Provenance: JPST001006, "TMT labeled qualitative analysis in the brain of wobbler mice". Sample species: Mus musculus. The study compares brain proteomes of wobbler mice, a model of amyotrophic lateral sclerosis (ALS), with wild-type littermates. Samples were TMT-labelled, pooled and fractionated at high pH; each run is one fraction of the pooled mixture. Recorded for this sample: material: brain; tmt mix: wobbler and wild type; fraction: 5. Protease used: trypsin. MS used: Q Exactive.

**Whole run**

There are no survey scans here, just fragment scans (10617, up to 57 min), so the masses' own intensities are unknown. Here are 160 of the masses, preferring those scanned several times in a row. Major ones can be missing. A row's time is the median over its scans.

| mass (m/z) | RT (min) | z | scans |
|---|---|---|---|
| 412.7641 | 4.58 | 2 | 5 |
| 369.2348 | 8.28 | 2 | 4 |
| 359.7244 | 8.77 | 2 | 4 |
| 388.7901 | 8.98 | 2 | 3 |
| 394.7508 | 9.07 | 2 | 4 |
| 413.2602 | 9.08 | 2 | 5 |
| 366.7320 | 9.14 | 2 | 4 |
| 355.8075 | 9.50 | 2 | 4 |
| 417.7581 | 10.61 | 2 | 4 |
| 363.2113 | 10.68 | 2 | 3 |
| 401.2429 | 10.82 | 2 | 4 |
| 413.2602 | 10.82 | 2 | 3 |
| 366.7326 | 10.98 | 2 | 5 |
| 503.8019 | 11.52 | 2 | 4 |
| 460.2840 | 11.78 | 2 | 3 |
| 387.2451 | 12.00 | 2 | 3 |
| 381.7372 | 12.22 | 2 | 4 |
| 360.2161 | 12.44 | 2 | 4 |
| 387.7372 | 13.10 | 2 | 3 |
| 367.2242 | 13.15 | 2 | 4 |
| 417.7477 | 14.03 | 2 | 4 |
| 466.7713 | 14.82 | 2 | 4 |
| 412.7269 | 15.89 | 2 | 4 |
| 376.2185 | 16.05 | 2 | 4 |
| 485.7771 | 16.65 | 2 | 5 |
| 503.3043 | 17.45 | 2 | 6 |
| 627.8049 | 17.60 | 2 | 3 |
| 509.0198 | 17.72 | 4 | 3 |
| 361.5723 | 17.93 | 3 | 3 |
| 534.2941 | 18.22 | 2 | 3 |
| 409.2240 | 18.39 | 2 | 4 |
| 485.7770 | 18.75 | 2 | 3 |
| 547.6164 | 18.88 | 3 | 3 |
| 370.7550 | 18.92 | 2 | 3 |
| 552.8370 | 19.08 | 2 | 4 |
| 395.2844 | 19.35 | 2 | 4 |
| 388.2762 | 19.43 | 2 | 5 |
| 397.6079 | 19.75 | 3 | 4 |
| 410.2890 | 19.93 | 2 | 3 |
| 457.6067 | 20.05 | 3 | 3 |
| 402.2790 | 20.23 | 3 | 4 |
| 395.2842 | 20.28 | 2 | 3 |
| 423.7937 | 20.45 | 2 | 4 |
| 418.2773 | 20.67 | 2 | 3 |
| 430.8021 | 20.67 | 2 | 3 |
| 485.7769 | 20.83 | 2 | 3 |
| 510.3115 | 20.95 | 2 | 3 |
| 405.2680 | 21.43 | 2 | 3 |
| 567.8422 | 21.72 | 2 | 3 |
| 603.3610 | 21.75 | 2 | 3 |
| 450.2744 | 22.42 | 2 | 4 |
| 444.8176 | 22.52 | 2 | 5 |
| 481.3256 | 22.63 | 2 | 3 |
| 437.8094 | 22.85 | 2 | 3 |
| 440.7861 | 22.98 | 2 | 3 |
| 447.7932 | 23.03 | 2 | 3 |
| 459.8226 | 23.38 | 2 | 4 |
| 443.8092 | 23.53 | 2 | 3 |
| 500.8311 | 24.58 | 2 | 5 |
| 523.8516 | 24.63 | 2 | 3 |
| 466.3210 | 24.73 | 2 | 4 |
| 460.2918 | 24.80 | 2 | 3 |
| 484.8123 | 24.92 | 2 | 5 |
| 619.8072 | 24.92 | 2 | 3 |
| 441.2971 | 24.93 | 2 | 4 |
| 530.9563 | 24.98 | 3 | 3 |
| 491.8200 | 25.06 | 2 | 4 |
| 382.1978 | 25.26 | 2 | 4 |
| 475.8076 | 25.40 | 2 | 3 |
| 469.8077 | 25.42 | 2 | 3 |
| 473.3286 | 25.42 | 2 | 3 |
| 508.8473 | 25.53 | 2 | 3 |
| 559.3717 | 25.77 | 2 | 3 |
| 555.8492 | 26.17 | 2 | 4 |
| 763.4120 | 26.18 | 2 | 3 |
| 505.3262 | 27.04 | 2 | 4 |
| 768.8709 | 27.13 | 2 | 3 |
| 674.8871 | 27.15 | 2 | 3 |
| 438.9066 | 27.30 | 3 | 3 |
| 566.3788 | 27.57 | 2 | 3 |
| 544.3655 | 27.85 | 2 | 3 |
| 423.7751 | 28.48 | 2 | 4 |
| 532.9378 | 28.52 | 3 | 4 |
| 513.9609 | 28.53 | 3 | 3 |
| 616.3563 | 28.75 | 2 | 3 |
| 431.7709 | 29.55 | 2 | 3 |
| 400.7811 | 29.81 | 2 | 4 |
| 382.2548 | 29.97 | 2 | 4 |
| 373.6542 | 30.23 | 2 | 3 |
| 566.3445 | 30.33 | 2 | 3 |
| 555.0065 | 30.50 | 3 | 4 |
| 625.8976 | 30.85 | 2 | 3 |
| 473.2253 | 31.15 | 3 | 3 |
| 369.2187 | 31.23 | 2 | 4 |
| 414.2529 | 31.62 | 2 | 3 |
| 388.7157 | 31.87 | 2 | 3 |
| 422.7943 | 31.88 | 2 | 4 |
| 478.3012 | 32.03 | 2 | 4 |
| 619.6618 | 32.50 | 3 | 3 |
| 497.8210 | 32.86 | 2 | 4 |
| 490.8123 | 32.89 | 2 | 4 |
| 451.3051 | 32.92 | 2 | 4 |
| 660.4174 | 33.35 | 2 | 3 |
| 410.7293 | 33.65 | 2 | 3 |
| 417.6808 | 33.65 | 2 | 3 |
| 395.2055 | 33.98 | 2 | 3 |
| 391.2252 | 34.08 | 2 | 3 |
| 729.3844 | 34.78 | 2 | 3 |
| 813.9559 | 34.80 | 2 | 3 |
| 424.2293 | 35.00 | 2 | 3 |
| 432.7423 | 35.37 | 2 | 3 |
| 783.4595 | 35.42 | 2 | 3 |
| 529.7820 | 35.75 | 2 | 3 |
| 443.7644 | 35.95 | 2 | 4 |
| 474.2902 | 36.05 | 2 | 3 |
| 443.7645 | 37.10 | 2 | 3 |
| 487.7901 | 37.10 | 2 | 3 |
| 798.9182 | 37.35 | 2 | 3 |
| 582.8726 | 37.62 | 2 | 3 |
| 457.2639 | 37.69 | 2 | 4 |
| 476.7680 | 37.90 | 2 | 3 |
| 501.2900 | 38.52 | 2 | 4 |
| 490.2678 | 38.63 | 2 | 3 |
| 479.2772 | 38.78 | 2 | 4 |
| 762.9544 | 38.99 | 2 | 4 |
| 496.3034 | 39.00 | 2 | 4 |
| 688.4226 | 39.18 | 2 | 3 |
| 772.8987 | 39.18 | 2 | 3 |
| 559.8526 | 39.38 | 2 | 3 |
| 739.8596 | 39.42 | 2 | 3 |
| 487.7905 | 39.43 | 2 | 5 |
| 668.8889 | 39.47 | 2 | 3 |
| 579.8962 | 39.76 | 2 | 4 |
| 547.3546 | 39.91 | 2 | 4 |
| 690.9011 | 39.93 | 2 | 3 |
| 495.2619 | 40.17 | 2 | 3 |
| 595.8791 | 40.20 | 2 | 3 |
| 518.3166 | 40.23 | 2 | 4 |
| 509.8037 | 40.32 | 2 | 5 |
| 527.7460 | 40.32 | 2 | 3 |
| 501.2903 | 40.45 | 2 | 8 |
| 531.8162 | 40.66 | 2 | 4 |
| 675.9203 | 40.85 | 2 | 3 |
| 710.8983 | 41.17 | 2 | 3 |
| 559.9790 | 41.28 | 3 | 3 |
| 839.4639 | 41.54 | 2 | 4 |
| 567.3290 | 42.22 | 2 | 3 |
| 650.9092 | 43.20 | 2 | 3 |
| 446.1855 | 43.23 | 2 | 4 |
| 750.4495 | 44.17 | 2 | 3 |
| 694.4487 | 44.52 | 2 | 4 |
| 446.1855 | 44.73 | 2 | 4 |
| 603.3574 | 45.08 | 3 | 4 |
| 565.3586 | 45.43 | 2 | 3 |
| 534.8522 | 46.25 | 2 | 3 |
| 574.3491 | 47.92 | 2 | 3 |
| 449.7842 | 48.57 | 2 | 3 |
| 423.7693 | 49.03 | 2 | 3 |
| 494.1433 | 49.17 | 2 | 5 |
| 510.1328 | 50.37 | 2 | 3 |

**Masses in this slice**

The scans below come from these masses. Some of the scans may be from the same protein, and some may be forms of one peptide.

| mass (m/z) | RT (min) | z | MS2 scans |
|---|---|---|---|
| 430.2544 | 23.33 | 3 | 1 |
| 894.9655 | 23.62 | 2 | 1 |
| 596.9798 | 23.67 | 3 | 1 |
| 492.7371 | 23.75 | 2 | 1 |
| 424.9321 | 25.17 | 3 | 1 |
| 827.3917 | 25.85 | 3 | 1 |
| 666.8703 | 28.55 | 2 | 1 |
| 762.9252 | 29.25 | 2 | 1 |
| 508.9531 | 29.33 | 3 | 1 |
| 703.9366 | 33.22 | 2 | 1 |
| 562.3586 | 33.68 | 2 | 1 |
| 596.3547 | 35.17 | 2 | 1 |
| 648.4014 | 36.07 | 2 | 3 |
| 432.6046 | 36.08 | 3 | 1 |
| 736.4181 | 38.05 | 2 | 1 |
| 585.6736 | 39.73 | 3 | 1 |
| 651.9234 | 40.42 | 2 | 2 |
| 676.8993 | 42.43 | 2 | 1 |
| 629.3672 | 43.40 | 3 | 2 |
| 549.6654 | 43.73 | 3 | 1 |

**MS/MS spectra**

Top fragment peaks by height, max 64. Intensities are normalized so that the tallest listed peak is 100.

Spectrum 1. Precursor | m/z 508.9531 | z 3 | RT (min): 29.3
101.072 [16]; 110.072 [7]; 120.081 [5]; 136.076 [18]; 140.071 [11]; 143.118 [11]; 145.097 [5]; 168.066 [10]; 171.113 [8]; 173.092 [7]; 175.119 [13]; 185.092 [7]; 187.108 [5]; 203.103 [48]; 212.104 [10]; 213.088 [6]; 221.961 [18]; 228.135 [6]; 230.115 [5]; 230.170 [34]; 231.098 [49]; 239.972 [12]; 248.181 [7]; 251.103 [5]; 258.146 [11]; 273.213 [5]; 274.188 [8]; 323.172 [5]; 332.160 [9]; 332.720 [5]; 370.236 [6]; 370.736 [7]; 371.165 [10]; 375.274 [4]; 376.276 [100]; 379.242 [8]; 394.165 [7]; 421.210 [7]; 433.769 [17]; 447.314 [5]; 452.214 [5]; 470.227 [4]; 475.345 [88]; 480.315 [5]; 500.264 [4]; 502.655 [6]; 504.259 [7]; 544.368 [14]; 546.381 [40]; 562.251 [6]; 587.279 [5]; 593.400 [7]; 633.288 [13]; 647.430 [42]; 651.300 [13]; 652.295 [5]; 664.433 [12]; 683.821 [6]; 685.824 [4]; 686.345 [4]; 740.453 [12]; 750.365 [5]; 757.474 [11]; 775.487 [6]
Ions assigned:
y1 +K[TMT6plex]: 376.276
y2 +V: 475.345
y3 +A: 546.381
y4 +T: 647.430
y5 +Q: 775.487
b2 +TE: 231.098
b3 +Y: 394.165
b6 +SVA: 651.300
b7 +V: 750.365
y5-H2O: 757.474
y5-H2O++: 379.242
b2-H2O: 213.088
b5-H2O: 562.251
b6-H2O: 633.288
a2: 203.103
internal VA-CO: 143.118
internal TA-CO: 145.097
internal VA: 171.113
internal TA: 173.092
internal SV: 187.108
internal QT-H2O: 212.104
internal VQ: 228.135
internal QT: 230.115
internal YS: 251.103
internal SVA: 258.146
internal YSVA: 421.210
immonium Q: 101.072
immonium Y: 136.076
tag ion: 230.170
Hits:
- TEYSVAVQTAVK[TMT6plex] (confident)

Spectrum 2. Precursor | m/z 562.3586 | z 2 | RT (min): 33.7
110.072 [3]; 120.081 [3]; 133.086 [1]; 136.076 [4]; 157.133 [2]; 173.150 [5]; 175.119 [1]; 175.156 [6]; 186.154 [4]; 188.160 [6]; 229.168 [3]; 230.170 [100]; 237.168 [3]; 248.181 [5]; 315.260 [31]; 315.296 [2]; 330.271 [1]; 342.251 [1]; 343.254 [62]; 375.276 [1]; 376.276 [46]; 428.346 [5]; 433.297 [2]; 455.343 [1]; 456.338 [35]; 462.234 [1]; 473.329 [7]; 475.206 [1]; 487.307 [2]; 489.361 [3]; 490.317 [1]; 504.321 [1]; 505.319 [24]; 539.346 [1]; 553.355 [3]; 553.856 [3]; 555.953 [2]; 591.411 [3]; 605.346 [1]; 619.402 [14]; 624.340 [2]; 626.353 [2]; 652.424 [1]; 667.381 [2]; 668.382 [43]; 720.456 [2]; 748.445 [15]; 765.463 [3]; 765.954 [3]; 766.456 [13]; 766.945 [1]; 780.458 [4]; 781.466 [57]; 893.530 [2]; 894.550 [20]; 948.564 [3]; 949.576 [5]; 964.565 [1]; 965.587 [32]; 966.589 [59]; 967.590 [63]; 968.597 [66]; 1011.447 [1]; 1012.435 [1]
Ions assigned: no ion series assigned
Hits: unknown

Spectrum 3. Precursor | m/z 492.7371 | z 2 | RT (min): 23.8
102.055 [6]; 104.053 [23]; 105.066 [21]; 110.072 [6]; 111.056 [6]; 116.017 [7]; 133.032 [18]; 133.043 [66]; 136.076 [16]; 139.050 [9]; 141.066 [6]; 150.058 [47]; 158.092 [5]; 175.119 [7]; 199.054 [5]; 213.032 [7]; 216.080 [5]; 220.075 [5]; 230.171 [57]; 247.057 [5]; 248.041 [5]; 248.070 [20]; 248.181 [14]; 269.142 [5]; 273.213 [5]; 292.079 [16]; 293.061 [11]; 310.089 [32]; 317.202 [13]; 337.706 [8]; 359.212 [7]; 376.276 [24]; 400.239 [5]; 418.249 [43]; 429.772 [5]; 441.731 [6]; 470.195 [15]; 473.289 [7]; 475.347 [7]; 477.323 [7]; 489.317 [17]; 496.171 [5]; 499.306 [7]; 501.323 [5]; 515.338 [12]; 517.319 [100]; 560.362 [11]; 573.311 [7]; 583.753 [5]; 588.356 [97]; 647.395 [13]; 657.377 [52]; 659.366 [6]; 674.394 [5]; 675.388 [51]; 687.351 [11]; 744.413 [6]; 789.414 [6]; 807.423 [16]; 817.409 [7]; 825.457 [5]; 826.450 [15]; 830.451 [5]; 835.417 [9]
Ions assigned:
y1 +M: 150.058
y2 +C[Carbamidomethyl]: 310.089
b1 +[TMT6plex]-S: 317.202
b2 +T: 418.249
b3 +V: 517.319
b4 +A: 588.356
b5 +S: 675.388
b6 +C[Carbamidomethyl]: 835.417
y2-H2O: 292.079
b2-H2O: 400.239
b3-H2O: 499.306
b5-H2O: 657.377
b6-H2O: 817.409
a4: 560.362
a5: 647.395
a6: 807.423
internal SC[Carbamidomethyl]-CO: 220.075
internal SC[Carbamidomethyl]: 248.070
immonium M: 104.053
immonium C(cam): 133.043
tag ion: 230.171
Hits:
- [TMT6plex]-STVASC[Carbamidomethyl]M (confident)

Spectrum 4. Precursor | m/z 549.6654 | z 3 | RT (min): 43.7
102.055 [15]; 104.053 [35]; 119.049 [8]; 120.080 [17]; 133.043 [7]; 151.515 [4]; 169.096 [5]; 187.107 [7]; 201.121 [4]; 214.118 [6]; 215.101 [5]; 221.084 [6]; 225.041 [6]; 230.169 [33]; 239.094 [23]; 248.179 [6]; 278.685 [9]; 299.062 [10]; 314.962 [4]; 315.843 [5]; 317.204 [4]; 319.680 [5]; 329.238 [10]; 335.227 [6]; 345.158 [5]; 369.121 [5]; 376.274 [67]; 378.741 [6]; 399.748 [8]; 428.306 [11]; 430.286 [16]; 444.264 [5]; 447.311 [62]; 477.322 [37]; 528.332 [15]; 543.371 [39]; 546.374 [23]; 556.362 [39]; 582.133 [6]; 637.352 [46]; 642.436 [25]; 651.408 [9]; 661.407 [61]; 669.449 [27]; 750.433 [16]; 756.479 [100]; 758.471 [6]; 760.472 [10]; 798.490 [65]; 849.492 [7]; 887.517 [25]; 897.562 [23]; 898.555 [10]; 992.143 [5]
Ions assigned:
y1 +K[TMT6plex]: 376.274
y2 +T: 477.322
y3 +C[Carbamidomethyl]: 637.352
y4 +L: 750.433
b1 +[TMT6plex]-V: 329.238
b2 +V: 428.306
b3 +Q: 556.362
b4 +L: 669.449
b5 +E: 798.490
b6 +V: 897.562
immonium E: 102.055
immonium C(cam): 133.043
tag ion: 230.169
Hits:
- [TMT6plex]-VVQLEVLC[Carbamidomethyl]TK[TMT6plex] (confident)

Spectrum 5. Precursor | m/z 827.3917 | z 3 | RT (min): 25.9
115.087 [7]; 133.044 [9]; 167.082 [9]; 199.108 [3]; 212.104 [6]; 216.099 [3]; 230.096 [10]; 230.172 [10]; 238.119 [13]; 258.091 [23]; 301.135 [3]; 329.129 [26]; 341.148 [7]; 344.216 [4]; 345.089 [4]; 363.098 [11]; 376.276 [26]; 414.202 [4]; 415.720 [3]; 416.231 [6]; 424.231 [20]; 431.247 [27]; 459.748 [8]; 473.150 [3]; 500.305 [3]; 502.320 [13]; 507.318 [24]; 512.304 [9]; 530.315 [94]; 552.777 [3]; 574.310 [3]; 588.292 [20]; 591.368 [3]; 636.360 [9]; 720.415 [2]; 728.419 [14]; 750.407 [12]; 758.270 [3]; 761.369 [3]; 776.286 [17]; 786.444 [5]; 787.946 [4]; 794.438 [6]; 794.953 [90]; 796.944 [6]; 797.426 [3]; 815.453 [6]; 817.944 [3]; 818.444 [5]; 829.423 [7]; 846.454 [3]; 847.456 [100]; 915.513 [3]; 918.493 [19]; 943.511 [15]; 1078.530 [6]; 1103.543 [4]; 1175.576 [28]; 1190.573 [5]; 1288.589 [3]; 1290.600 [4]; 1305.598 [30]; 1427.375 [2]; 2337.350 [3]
Ions assigned:
y1 +K[TMT6plex]: 376.276
y2 +M: 507.318
y3 +E: 636.360
y4 +N: 750.407
y5 +P: 847.456
y5++: 424.231
y6 +A: 918.493
y6++: 459.748
y7 +C[Carbamidomethyl]: 1078.530
y8 +P: 1175.576
y8++: 588.292
y9 +D: 1290.600
b1 +[TMT6plex]-N: 344.216
b2 +S: 431.247
b3 +V: 530.315
b5 +PT: 728.419
b6 +S: 815.453
b7 +Q: 943.511
b8 +C[Carbamidomethyl]: 1103.543
b9 +S: 1190.573
b10 +D: 1305.598
y5-NH3++: 415.720
b3-H2O: 512.304
b6-H2O: 797.426
b10-NH3: 1288.589
a3: 502.320
a7: 915.513
internal PT: 199.108
internal PN: 212.104
internal SQ: 216.099
internal PC[Carbamidomethyl]-CO: 230.096
internal PC[Carbamidomethyl]: 258.091
internal PC[Carbamidomethyl]A: 329.129
internal PNE: 341.148
internal C[Carbamidomethyl]SD-H2O: 345.089
internal C[Carbamidomethyl]SD: 363.098
internal PTSQ: 414.202
immonium C(cam): 133.044
tag ion: 230.172
Hits:
- [TMT6plex]-NSVPTSQC[Carbamidomethyl]SDPC[Carbamidomethyl]APNEMK[TMT6plex] (confident)

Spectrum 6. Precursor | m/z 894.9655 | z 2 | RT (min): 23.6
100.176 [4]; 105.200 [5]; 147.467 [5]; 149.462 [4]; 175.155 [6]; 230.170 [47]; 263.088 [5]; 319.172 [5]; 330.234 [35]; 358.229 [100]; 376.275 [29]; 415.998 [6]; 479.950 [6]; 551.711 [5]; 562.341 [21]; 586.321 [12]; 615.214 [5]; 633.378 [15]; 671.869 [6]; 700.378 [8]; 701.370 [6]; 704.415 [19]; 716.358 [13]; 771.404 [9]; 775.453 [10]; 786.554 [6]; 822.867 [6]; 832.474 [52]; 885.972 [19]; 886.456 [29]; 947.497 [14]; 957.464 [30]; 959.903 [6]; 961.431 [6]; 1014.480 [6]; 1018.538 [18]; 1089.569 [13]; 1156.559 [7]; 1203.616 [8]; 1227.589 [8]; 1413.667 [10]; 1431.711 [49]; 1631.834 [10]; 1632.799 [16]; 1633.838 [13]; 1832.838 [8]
Ions assigned:
y1 +K[TMT6plex]: 376.275
y3 +GE: 562.341
y4 +A: 633.378
y5 +A: 704.415
y6 +A: 775.453
y7 +G: 832.474
y8 +D: 947.497
y9 +A: 1018.538
y10 +A: 1089.569
y11 +N: 1203.616
y13 +PM: 1431.711
y13++: 716.358
b1 +[TMT6plex]-Q: 358.229
b3 +PM: 586.321
b5 +NA: 771.404
b7 +AD: 957.464
b8 +G: 1014.480
b10 +AA: 1156.559
b11 +A: 1227.589
b13 +GE: 1413.667
a1: 330.234
prec-H2O++: 885.972
prec-NH3++: 886.456
tag ion: 230.170
Hits:
- [TMT6plex]-QPMNAADGAAAGEK[TMT6plex] (confident)

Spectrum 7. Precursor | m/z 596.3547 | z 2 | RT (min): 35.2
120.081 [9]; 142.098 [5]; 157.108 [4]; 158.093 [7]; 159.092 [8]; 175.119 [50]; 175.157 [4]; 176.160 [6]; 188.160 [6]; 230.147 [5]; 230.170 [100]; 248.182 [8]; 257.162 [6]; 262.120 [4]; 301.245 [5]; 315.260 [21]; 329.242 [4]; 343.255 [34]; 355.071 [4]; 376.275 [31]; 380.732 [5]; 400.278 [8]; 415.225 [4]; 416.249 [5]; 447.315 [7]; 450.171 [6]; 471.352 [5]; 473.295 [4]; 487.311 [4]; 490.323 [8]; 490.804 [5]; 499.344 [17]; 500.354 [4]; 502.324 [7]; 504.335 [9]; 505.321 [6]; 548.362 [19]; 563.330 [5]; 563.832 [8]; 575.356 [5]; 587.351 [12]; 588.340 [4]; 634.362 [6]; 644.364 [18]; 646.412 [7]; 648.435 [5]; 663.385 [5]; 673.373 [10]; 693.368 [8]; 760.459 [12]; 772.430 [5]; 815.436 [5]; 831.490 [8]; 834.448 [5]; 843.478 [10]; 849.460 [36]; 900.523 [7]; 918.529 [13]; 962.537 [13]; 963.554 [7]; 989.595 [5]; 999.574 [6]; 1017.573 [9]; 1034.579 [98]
Ions assigned:
y1 +R: 175.119
y6: 693.368
y8 +GV: 849.460
b1 +[TMT6plex]-I: 343.255
b2 +G: 400.278
b3 +V: 499.344
b4 +F: 646.412
b5 +N: 760.459
b6 +A: 831.490
b7 +S: 918.529
y1-H2O: 157.108
y1-NH3: 158.093
y2-NH3: 257.162
y4-NH3: 415.225
b7-H2O: 900.523
b8-H2O: 999.574
a1: 315.260
a3: 471.352
prec-H2O++: 587.351
immonium F: 120.081
tag ion: 230.170
Hits:
- [TMT6plex]-IGVFNASVR (confident)

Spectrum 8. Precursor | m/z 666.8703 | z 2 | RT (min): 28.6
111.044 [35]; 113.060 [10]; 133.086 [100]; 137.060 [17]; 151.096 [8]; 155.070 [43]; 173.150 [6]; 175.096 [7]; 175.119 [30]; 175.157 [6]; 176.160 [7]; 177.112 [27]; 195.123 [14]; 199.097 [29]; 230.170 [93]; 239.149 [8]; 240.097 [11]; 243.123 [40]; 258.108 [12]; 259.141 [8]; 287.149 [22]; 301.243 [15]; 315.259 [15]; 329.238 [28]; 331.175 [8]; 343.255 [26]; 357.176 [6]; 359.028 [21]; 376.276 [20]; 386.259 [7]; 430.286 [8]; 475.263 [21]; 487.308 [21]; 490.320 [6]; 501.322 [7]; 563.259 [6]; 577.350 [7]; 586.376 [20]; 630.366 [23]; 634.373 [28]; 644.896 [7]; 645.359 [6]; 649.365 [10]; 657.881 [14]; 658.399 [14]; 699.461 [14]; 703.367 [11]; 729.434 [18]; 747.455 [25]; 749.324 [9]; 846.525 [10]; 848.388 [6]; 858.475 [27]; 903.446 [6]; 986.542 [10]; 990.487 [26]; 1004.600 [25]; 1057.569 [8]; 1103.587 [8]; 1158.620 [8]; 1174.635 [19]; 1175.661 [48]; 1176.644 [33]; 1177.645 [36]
Ions assigned:
y1 +R: 175.119
y4 +QAT: 475.263
y6 +VE: 703.367
y8 +AE: 903.446
y9 +S: 990.487
b1 +[TMT6plex]-L: 343.255
b2 +S: 430.286
b3 +A: 501.322
b4 +E: 630.366
b5 +V: 729.434
b6 +E: 858.475
b7 +Q: 986.542
b8 +A: 1057.569
b9 +T: 1158.620
y2-NH3: 259.141
a1: 315.259
internal VEQ: 357.176
tag ion: 230.170
Hits:
- [TMT6plex]-LSAEVEQATR (confident)

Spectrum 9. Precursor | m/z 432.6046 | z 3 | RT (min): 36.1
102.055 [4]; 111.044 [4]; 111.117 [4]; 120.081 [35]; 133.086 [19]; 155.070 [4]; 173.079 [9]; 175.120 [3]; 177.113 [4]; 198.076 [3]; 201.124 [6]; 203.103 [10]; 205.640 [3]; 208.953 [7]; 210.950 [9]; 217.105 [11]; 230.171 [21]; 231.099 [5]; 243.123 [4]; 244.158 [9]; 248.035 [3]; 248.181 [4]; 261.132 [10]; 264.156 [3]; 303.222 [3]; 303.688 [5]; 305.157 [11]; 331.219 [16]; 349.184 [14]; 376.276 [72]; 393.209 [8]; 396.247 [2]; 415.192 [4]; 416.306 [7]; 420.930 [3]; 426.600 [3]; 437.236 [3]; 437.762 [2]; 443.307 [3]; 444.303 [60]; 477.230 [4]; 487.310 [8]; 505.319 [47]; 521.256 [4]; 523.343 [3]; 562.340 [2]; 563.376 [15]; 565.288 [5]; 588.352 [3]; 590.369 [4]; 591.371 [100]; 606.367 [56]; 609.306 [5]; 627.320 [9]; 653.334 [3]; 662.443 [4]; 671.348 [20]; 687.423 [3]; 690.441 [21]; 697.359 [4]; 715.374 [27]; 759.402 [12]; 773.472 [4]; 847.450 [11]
Ions assigned:
y1 +K[TMT6plex]: 376.276
y2 +E: 505.319
y3 +T: 606.367
y3++: 303.688
b1 +[TMT6plex]-T: 331.219
b2 +L: 444.303
b3 +F: 591.371
b4 +V: 690.441
y2-H2O: 487.310
y2-H2O++: 244.158
y3-H2O: 588.352
y4-H2O: 687.423
b5-H2O: 773.472
a1: 303.222
a2: 416.306
a3: 563.376
a4: 662.443
prec-H2O+++: 426.600
internal VT: 201.124
internal TE-CO: 203.103
internal TE: 231.099
immonium E: 102.055
immonium F: 120.081
tag ion: 230.171
Hits:
- [TMT6plex]-TLFVTEK[TMT6plex] (confident)

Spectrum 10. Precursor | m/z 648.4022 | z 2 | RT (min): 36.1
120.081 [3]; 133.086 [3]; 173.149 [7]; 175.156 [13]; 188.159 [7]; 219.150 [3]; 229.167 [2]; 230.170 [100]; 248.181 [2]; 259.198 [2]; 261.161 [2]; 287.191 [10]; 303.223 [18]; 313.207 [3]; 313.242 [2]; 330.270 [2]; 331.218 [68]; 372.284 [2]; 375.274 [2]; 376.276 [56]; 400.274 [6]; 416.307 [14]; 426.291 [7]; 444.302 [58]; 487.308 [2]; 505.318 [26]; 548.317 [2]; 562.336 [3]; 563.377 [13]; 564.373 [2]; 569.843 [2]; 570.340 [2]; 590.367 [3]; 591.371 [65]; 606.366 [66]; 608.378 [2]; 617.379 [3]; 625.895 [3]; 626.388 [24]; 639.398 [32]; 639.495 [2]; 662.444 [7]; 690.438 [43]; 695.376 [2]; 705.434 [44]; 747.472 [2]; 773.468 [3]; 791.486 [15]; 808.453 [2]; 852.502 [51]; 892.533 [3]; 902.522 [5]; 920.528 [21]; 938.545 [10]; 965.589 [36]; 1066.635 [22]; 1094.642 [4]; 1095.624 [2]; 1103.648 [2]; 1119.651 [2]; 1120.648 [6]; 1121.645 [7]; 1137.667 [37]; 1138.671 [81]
Same neutral mass as scan 9, in a different charge state and at about the same time. Shared peaks include that scan's b1, b2, b3, b4, y1, y2 and y3.
Ions assigned:
y1 +K[TMT6plex]: 376.276
y2 +E: 505.318
y3 +T: 606.366
y4 +V: 705.434
y5 +F: 852.502
y6 +L: 965.589
b1 +[TMT6plex]-T: 331.218
b2 +L: 444.302
b3 +F: 591.371
b4 +V: 690.438
b5 +T: 791.486
b6 +E: 920.528
y2-H2O: 487.308
b2-H2O: 426.291
b6-H2O: 902.522
a1: 303.223
a2: 416.307
a3: 563.377
a4: 662.444
a6: 892.533
prec-H2O++: 639.398
internal LF: 261.161
immonium F: 120.081
tag ion: 230.170
Hits:
- [TMT6plex]-TLFVTEK[TMT6plex] (confident)

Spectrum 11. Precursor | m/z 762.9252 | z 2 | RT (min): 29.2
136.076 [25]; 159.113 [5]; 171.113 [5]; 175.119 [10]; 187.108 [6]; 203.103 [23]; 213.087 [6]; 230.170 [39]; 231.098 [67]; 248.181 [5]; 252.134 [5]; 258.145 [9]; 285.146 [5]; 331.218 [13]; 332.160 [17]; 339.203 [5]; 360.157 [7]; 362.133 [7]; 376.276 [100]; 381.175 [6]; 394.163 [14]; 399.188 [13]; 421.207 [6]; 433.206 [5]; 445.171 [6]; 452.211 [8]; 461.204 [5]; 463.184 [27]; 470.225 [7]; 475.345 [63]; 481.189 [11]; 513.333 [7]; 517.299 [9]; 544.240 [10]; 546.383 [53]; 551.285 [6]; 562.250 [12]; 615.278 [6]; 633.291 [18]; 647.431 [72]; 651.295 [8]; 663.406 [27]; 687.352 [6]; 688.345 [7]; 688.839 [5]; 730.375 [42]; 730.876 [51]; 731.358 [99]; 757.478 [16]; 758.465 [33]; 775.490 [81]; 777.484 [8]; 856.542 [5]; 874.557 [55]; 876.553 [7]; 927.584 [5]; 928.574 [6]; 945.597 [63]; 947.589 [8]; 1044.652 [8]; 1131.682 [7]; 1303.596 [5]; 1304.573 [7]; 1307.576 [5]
The same neutral mass as scan 1, at another charge and at about the same time. Recurring here: scan 1's b2, b3, b6, y1, y2, y3, y4 and y5.
Ions assigned:
y1 +K[TMT6plex]: 376.276
y2 +V: 475.345
y3 +A: 546.383
y4 +T: 647.431
y5 +Q: 775.490
y6 +V: 874.557
y7 +A: 945.597
y8 +V: 1044.652
y9 +S: 1131.682
b2 +TE: 231.098
b3 +Y: 394.163
b4 +S: 481.189
b6 +VA: 651.295
y5-H2O: 757.478
y5-NH3: 758.465
y6-H2O: 856.542
y7-H2O: 927.584
y7-NH3: 928.574
b2-H2O: 213.087
b4-H2O: 463.184
b5-H2O: 562.250
b6-H2O: 633.291
a2: 203.103
internal SV-CO: 159.113
internal VA: 171.113
internal SV: 187.108
internal SVA: 258.145
internal YSVA: 421.207
immonium Y: 136.076
tag ion: 230.170
Hits:
- TEYSVAVQTAVK[TMT6plex] (confident)

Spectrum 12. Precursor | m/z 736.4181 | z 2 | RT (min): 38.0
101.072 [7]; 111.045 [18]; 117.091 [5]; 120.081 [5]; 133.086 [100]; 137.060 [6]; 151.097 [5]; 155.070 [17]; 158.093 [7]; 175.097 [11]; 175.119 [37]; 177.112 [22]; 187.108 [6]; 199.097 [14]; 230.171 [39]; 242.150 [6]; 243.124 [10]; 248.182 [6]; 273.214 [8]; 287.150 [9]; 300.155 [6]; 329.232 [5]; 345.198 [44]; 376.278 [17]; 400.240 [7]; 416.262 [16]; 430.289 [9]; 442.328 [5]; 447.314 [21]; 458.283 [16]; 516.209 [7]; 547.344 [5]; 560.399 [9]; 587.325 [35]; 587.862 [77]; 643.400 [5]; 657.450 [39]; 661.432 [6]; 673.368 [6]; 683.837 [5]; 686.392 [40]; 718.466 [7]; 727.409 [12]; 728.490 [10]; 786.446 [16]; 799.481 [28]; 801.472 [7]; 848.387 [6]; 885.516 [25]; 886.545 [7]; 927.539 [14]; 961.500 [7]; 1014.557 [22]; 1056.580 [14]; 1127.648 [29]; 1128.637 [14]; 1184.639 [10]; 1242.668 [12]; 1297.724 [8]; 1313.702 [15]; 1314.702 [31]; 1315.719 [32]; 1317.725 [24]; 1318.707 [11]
Ions assigned:
y1 +R: 175.119
y3 +QI: 416.262
y5 +QE: 673.368
y6 +L: 786.446
y7 +V: 885.516
y8 +E: 1014.557
y9 +I: 1127.648
b1 +[TMT6plex]-D: 345.198
b2 +I: 458.283
b3 +E: 587.325
b4 +V: 686.392
b5 +L: 799.481
b6 +Q: 927.539
b7 +E: 1056.580
b8 +Q: 1184.639
b9 +I: 1297.724
y1-NH3: 158.093
a2: 430.289
prec-H2O++: 727.409
immonium Q: 101.072
tag ion: 230.171
Hits:
- [TMT6plex]-DIEVLQEQIR (confident)

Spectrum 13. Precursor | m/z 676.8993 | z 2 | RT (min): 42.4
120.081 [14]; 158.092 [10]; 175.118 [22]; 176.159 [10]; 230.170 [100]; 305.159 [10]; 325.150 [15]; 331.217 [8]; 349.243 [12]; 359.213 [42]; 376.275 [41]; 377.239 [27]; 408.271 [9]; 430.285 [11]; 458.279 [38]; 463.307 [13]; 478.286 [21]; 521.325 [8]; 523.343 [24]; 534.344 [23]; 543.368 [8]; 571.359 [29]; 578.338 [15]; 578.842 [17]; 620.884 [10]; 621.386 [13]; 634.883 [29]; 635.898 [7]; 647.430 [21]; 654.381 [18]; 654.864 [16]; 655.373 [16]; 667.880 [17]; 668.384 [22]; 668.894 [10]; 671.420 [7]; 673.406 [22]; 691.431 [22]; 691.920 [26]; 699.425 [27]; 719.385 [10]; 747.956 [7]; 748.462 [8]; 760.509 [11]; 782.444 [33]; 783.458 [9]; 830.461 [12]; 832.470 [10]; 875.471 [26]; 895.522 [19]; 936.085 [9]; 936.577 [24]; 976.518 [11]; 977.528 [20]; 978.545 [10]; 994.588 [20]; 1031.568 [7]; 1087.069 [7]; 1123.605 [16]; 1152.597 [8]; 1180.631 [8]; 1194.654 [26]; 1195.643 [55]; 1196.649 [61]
Ions assigned:
y1 +K[TMT6plex]: 376.275
y2 +F: 523.343
y3 +M: 654.381
y4 +Q: 782.444
y5 +I: 895.522
y6 +V: 994.588
b1 +[TMT6plex]-E: 359.213
b2 +V: 458.279
b3 +I: 571.359
b4 +Q: 699.425
b5 +M: 830.461
b6 +F: 977.528
a1: 331.217
a2: 430.285
a3: 543.368
prec-NH3++: 668.384
immonium F: 120.081
tag ion: 230.170
Hits:
- [TMT6plex]-EVIQMFK[TMT6plex] (confident)

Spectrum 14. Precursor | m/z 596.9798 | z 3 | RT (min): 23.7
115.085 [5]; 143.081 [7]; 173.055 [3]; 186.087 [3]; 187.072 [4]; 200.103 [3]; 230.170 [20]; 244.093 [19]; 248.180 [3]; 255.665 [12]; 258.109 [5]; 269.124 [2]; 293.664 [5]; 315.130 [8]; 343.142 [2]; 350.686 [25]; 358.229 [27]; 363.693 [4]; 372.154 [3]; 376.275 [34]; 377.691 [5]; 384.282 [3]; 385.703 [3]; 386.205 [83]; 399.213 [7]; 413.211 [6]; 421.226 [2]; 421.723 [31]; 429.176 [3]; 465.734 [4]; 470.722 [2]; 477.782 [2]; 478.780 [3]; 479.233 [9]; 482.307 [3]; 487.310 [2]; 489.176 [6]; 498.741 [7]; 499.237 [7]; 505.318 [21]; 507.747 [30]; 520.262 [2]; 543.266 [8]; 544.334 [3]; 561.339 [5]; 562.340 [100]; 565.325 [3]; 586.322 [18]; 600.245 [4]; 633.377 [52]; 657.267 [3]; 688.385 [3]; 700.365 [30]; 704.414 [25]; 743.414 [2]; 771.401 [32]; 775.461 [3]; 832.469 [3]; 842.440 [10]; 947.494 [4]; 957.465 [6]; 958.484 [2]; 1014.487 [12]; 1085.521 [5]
The same neutral mass as scan 6, in a different charge state and at about the same time. The peaks in common include scan 6's b7, b8, y1, y3, y4, y5, y7 and y8.
Ions assigned:
y1 +K[TMT6plex]: 376.275
y2 +E: 505.318
y3 +G: 562.340
y4 +A: 633.377
y5 +A: 704.414
y7 +GA: 832.469
y8 +D: 947.494
b1 +[TMT6plex]-Q: 358.229
b3 +PM: 586.322
b4 +N: 700.365
b5 +A: 771.401
b6 +A: 842.440
b7 +D: 957.465
b8 +G: 1014.487
b9 +A: 1085.521
y2-H2O: 487.310
y3-H2O: 544.334
internal AA-CO: 115.085
internal AA: 143.081
internal DG: 173.055
internal NA: 186.087
internal AD: 187.072
internal GAA: 200.103
internal ADG: 244.093
internal AAD: 258.109
internal AADG: 315.130
internal PMN: 343.142
internal NAAD: 372.154
internal PMNAAD: 600.245
tag ion: 230.170
Hits:
- [TMT6plex]-QPMNAADGAAAGEK[TMT6plex] (confident)

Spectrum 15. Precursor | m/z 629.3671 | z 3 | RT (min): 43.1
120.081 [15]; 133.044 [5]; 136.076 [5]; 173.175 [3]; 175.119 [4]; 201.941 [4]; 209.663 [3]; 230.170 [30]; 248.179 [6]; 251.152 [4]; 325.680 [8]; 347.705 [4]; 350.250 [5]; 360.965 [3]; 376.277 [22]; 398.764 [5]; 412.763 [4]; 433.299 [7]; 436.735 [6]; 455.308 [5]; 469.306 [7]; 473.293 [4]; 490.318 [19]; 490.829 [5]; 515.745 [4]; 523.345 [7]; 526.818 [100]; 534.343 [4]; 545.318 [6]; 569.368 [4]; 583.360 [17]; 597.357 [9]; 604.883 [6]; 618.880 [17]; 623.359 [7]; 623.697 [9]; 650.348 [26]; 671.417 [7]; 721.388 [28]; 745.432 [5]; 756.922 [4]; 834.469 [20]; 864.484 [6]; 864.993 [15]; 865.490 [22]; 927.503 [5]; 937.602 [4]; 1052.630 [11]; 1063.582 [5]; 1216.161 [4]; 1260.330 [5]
Ions assigned:
y1 +K[TMT6plex]: 376.277
y2 +N: 490.318
y3 +C[Carbamidomethyl]: 650.348
y3++: 325.680
y4 +A: 721.388
y5 +I: 834.469
b2++ +[TMT6plex]-DR: 251.152
b5++ +LPL: 412.763
b6 +L: 937.602
b6++: 469.306
b7 +D: 1052.630
b7++: 526.818
b8++ +I: 583.360
b9++ +A: 618.880
y2-NH3: 473.293
b3-NH3: 597.357
b4-NH3++: 347.705
prec-NH3+++: 623.697
immonium C(cam): 133.044
tag ion: 230.170
Hits:
- [TMT6plex]-DRLPLLDIAC[Carbamidomethyl]NK[TMT6plex] (confident)

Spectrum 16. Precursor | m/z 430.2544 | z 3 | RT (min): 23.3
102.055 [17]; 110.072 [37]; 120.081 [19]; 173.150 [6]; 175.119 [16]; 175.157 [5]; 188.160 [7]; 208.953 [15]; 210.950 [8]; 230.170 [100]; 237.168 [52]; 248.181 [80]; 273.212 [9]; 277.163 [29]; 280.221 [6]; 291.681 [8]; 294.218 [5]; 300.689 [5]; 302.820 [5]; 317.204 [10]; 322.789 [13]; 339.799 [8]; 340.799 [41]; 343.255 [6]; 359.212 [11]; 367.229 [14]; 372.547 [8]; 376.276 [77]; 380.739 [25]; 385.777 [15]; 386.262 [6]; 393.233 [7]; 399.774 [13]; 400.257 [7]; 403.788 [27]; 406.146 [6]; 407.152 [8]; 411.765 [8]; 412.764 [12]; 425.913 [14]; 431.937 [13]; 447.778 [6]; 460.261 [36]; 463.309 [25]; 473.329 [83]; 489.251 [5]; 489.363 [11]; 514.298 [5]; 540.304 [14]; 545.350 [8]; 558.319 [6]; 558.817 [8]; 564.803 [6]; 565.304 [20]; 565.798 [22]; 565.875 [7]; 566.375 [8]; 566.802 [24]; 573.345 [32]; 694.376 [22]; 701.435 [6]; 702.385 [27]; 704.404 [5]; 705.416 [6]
Ions assigned:
y1 +K[TMT6plex]: 376.276
y2 +P: 473.329
y2++: 237.168
b1 +[TMT6plex]-E: 359.212
b2 +T: 460.261
b3 +L: 573.345
b4 +E: 702.385
a3: 545.350
immonium E: 102.055
tag ion: 230.170
Hits:
- [TMT6plex]-ETLENPK[TMT6plex] (fairly confident)

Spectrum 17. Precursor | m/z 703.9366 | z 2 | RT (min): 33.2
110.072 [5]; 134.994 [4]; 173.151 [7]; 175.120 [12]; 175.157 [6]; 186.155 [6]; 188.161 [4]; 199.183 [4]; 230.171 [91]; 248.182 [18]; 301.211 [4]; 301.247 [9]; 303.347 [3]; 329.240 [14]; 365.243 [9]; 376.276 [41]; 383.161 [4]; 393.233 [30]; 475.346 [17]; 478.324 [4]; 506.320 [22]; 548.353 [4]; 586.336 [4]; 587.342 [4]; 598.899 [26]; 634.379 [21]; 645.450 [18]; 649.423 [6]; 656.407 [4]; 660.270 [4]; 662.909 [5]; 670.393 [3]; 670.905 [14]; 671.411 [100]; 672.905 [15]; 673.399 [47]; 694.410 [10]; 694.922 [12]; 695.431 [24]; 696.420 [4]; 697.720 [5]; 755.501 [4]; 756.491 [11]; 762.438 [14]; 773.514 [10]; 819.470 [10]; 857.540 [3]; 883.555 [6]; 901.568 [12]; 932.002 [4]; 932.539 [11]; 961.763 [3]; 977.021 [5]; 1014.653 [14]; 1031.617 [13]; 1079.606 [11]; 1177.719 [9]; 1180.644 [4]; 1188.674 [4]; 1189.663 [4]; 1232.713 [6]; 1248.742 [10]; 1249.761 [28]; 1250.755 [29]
Ions assigned:
y1 +K[TMT6plex]: 376.276
y2 +V: 475.346
y4 +GL: 645.450
y5 +Q: 773.514
y6 +Q: 901.568
y7 +I: 1014.653
b1 +[TMT6plex]-Y: 393.233
b2 +I: 506.320
b3 +Q: 634.379
b4 +Q: 762.438
b5 +G: 819.470
b6 +L: 932.539
b7 +V: 1031.617
y5-NH3: 756.491
a1: 365.243
a2: 478.324
prec-NH3++: 695.431
tag ion: 230.171
Hits:
- [TMT6plex]-YIQQGLVK[TMT6plex] (confident)

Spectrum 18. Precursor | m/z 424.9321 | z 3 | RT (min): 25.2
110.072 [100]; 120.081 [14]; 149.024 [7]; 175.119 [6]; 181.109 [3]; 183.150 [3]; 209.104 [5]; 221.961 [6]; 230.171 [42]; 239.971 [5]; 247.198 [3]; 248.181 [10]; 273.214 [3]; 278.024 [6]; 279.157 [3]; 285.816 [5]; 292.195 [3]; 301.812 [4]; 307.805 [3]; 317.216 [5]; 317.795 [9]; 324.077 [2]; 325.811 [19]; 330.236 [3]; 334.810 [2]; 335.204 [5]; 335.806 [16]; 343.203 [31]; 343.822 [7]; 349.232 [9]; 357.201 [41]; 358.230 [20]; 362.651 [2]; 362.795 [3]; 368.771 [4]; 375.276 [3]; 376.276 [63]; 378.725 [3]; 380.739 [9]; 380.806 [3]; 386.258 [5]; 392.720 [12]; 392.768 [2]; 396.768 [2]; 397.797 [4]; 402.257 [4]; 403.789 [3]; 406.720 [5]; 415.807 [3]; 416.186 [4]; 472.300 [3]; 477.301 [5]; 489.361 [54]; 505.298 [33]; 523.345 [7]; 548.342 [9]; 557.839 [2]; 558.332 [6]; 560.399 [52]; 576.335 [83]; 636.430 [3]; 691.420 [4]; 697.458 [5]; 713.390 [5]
Ions assigned:
y1 +K[TMT6plex]: 376.276
y2 +L: 489.361
y3 +A: 560.399
y4 +H: 697.458
y4++: 349.232
b1 +[TMT6plex]-Q: 358.230
b2 +F: 505.298
b3 +A: 576.335
b4 +H: 713.390
b4++: 357.201
b5++ +A: 392.720
a1: 330.236
a2: 477.301
a3: 548.342
internal AH-CO: 181.109
internal AH: 209.104
immonium H: 110.072
immonium F: 120.081
tag ion: 230.171
Hits:
- [TMT6plex]-QFAHALK[TMT6plex] (confident)

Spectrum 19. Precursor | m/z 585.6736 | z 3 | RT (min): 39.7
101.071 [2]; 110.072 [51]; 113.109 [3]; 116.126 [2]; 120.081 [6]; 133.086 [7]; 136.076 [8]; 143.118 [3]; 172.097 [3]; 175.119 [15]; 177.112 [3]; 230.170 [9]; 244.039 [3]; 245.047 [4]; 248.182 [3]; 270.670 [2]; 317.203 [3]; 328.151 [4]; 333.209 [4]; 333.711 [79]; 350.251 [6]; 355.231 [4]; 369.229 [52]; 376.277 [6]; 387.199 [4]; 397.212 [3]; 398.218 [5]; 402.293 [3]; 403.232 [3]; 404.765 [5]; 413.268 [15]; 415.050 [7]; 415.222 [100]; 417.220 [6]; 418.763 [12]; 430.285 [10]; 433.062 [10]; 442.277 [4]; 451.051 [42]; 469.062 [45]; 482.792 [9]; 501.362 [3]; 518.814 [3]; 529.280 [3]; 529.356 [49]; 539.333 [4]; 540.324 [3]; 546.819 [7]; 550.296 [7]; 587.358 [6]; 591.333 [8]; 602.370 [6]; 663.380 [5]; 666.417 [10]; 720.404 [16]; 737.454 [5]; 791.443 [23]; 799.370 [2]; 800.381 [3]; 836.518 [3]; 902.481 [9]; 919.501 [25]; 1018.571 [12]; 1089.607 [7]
Ions assigned:
y1 +R: 175.119
y3 +VE: 403.232
y4 +F: 550.296
y5 +I: 663.380
y6 +G: 720.404
y7 +A: 791.443
y8 +Q: 919.501
y9 +V: 1018.571
y10 +A: 1089.607
b1 +[TMT6plex]-S: 317.203
b2 +I: 430.285
b3 +V: 529.356
b4 +H: 666.417
b4++: 333.711
b5 +A: 737.454
b5++: 369.229
b6 +V: 836.518
b6++: 418.763
b7++ +Q: 482.792
b9++ +AG: 546.819
y8-NH3: 902.481
a2: 402.293
a3: 501.362
immonium Q: 101.071
immonium H: 110.072
immonium F: 120.081
tag ion: 230.170
Hits:
- [TMT6plex]-SIVHAVQAGIFVER (confident)

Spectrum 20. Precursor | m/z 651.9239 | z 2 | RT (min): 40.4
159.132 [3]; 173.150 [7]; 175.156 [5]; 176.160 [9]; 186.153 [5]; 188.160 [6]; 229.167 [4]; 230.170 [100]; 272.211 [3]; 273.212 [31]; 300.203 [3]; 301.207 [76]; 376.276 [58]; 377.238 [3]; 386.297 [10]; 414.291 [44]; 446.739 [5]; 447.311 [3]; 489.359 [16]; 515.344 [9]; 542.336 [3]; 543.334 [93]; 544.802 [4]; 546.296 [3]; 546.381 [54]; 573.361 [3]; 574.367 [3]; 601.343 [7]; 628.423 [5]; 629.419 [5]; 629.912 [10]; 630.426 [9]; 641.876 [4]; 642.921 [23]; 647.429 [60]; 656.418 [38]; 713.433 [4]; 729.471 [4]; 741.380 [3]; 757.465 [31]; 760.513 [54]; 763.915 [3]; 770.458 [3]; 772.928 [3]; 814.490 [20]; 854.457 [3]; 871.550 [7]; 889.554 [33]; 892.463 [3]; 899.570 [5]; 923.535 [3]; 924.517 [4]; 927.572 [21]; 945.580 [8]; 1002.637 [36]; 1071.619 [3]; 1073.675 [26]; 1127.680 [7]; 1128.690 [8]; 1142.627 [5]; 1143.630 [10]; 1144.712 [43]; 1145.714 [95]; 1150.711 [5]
Ions assigned:
y1 +K[TMT6plex]: 376.276
y2 +L: 489.359
y3 +G: 546.381
y4 +T: 647.429
y5 +L: 760.513
y6 +E: 889.554
y7 +L: 1002.637
b1 +[TMT6plex]-A: 301.207
b2 +L: 414.291
b3 +E: 543.334
b4 +L: 656.418
b5 +T: 757.465
b6 +G: 814.490
b7 +L: 927.572
y4-H2O: 629.419
y6-H2O: 871.550
a1: 273.212
a2: 386.297
a3: 515.344
a4: 628.423
a5: 729.471
a7: 899.570
prec-H2O++: 642.921
tag ion: 230.170
Hits:
- [TMT6plex]-ALELTGLK[TMT6plex] (confident)

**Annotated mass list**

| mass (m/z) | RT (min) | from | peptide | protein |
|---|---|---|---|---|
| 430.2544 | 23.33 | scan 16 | [TMT6plex]-ETLENPK[TMT6plex] | Cdh13 |
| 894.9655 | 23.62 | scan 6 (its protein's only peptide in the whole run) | [TMT6plex]-QPMNAADGAAAGEK[TMT6plex] | Slc3a2 (rests on one peptide) |
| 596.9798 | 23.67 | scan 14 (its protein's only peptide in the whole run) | [TMT6plex]-QPMNAADGAAAGEK[TMT6plex] | Slc3a2 (rests on one peptide) |
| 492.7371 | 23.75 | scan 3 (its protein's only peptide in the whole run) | [TMT6plex]-STVASC[Carbamidomethyl]M | Camk2a (rests on one peptide) |
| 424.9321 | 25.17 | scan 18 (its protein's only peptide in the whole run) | [TMT6plex]-QFAHALK[TMT6plex] | Pfkfb2 (rests on one peptide) |
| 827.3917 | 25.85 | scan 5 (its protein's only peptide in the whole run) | [TMT6plex]-NSVPTSQC[Carbamidomethyl]SDPC[Carbamidomethyl]APNEMK[TMT6plex] | Grm3 (rests on one peptide) |
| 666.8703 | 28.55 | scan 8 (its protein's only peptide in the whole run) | [TMT6plex]-LSAEVEQATR | Atp6v1g2 (rests on one peptide) |
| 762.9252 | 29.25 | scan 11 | TEYSVAVQTAVK[TMT6plex] | Phyhip |
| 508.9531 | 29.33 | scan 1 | TEYSVAVQTAVK[TMT6plex] | Phyhip |
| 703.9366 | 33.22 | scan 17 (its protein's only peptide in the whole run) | [TMT6plex]-YIQQGLVK[TMT6plex] | Rab3ip (rests on one peptide) |
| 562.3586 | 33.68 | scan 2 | unknown | - |
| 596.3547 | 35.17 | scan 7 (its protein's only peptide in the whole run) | [TMT6plex]-IGVFNASVR | Rab23 (rests on one peptide) |
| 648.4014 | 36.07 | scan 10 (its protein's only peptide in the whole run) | [TMT6plex]-TLFVTEK[TMT6plex] | Sfxn5 (rests on one peptide) |
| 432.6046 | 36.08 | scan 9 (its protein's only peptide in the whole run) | [TMT6plex]-TLFVTEK[TMT6plex] | Sfxn5 (rests on one peptide) |
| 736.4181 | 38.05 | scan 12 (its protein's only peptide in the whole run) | [TMT6plex]-DIEVLQEQIR | Fam81a (rests on one peptide) |
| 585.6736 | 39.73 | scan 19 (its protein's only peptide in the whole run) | [TMT6plex]-SIVHAVQAGIFVER | Pde1b (or a close relative) (rests on one peptide) |
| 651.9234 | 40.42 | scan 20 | [TMT6plex]-ALELTGLK[TMT6plex] | Ncl |
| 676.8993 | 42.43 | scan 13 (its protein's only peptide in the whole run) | [TMT6plex]-EVIQMFK[TMT6plex] | Glb1 (rests on one peptide) |
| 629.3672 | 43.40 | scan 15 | [TMT6plex]-DRLPLLDIAC[Carbamidomethyl]NK[TMT6plex] | Phyhip |
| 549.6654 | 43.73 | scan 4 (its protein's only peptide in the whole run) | [TMT6plex]-VVQLEVLC[Carbamidomethyl]TK[TMT6plex] | Nt5e (rests on one peptide) |

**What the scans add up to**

- Scans 1, 11 and 15: 2 peptides of Phytanoyl-CoA hydroxylase-interacting protein (Phyhip, Q8K0S0). These scans cover residues 82-93 and 252-263 of its 330 residues.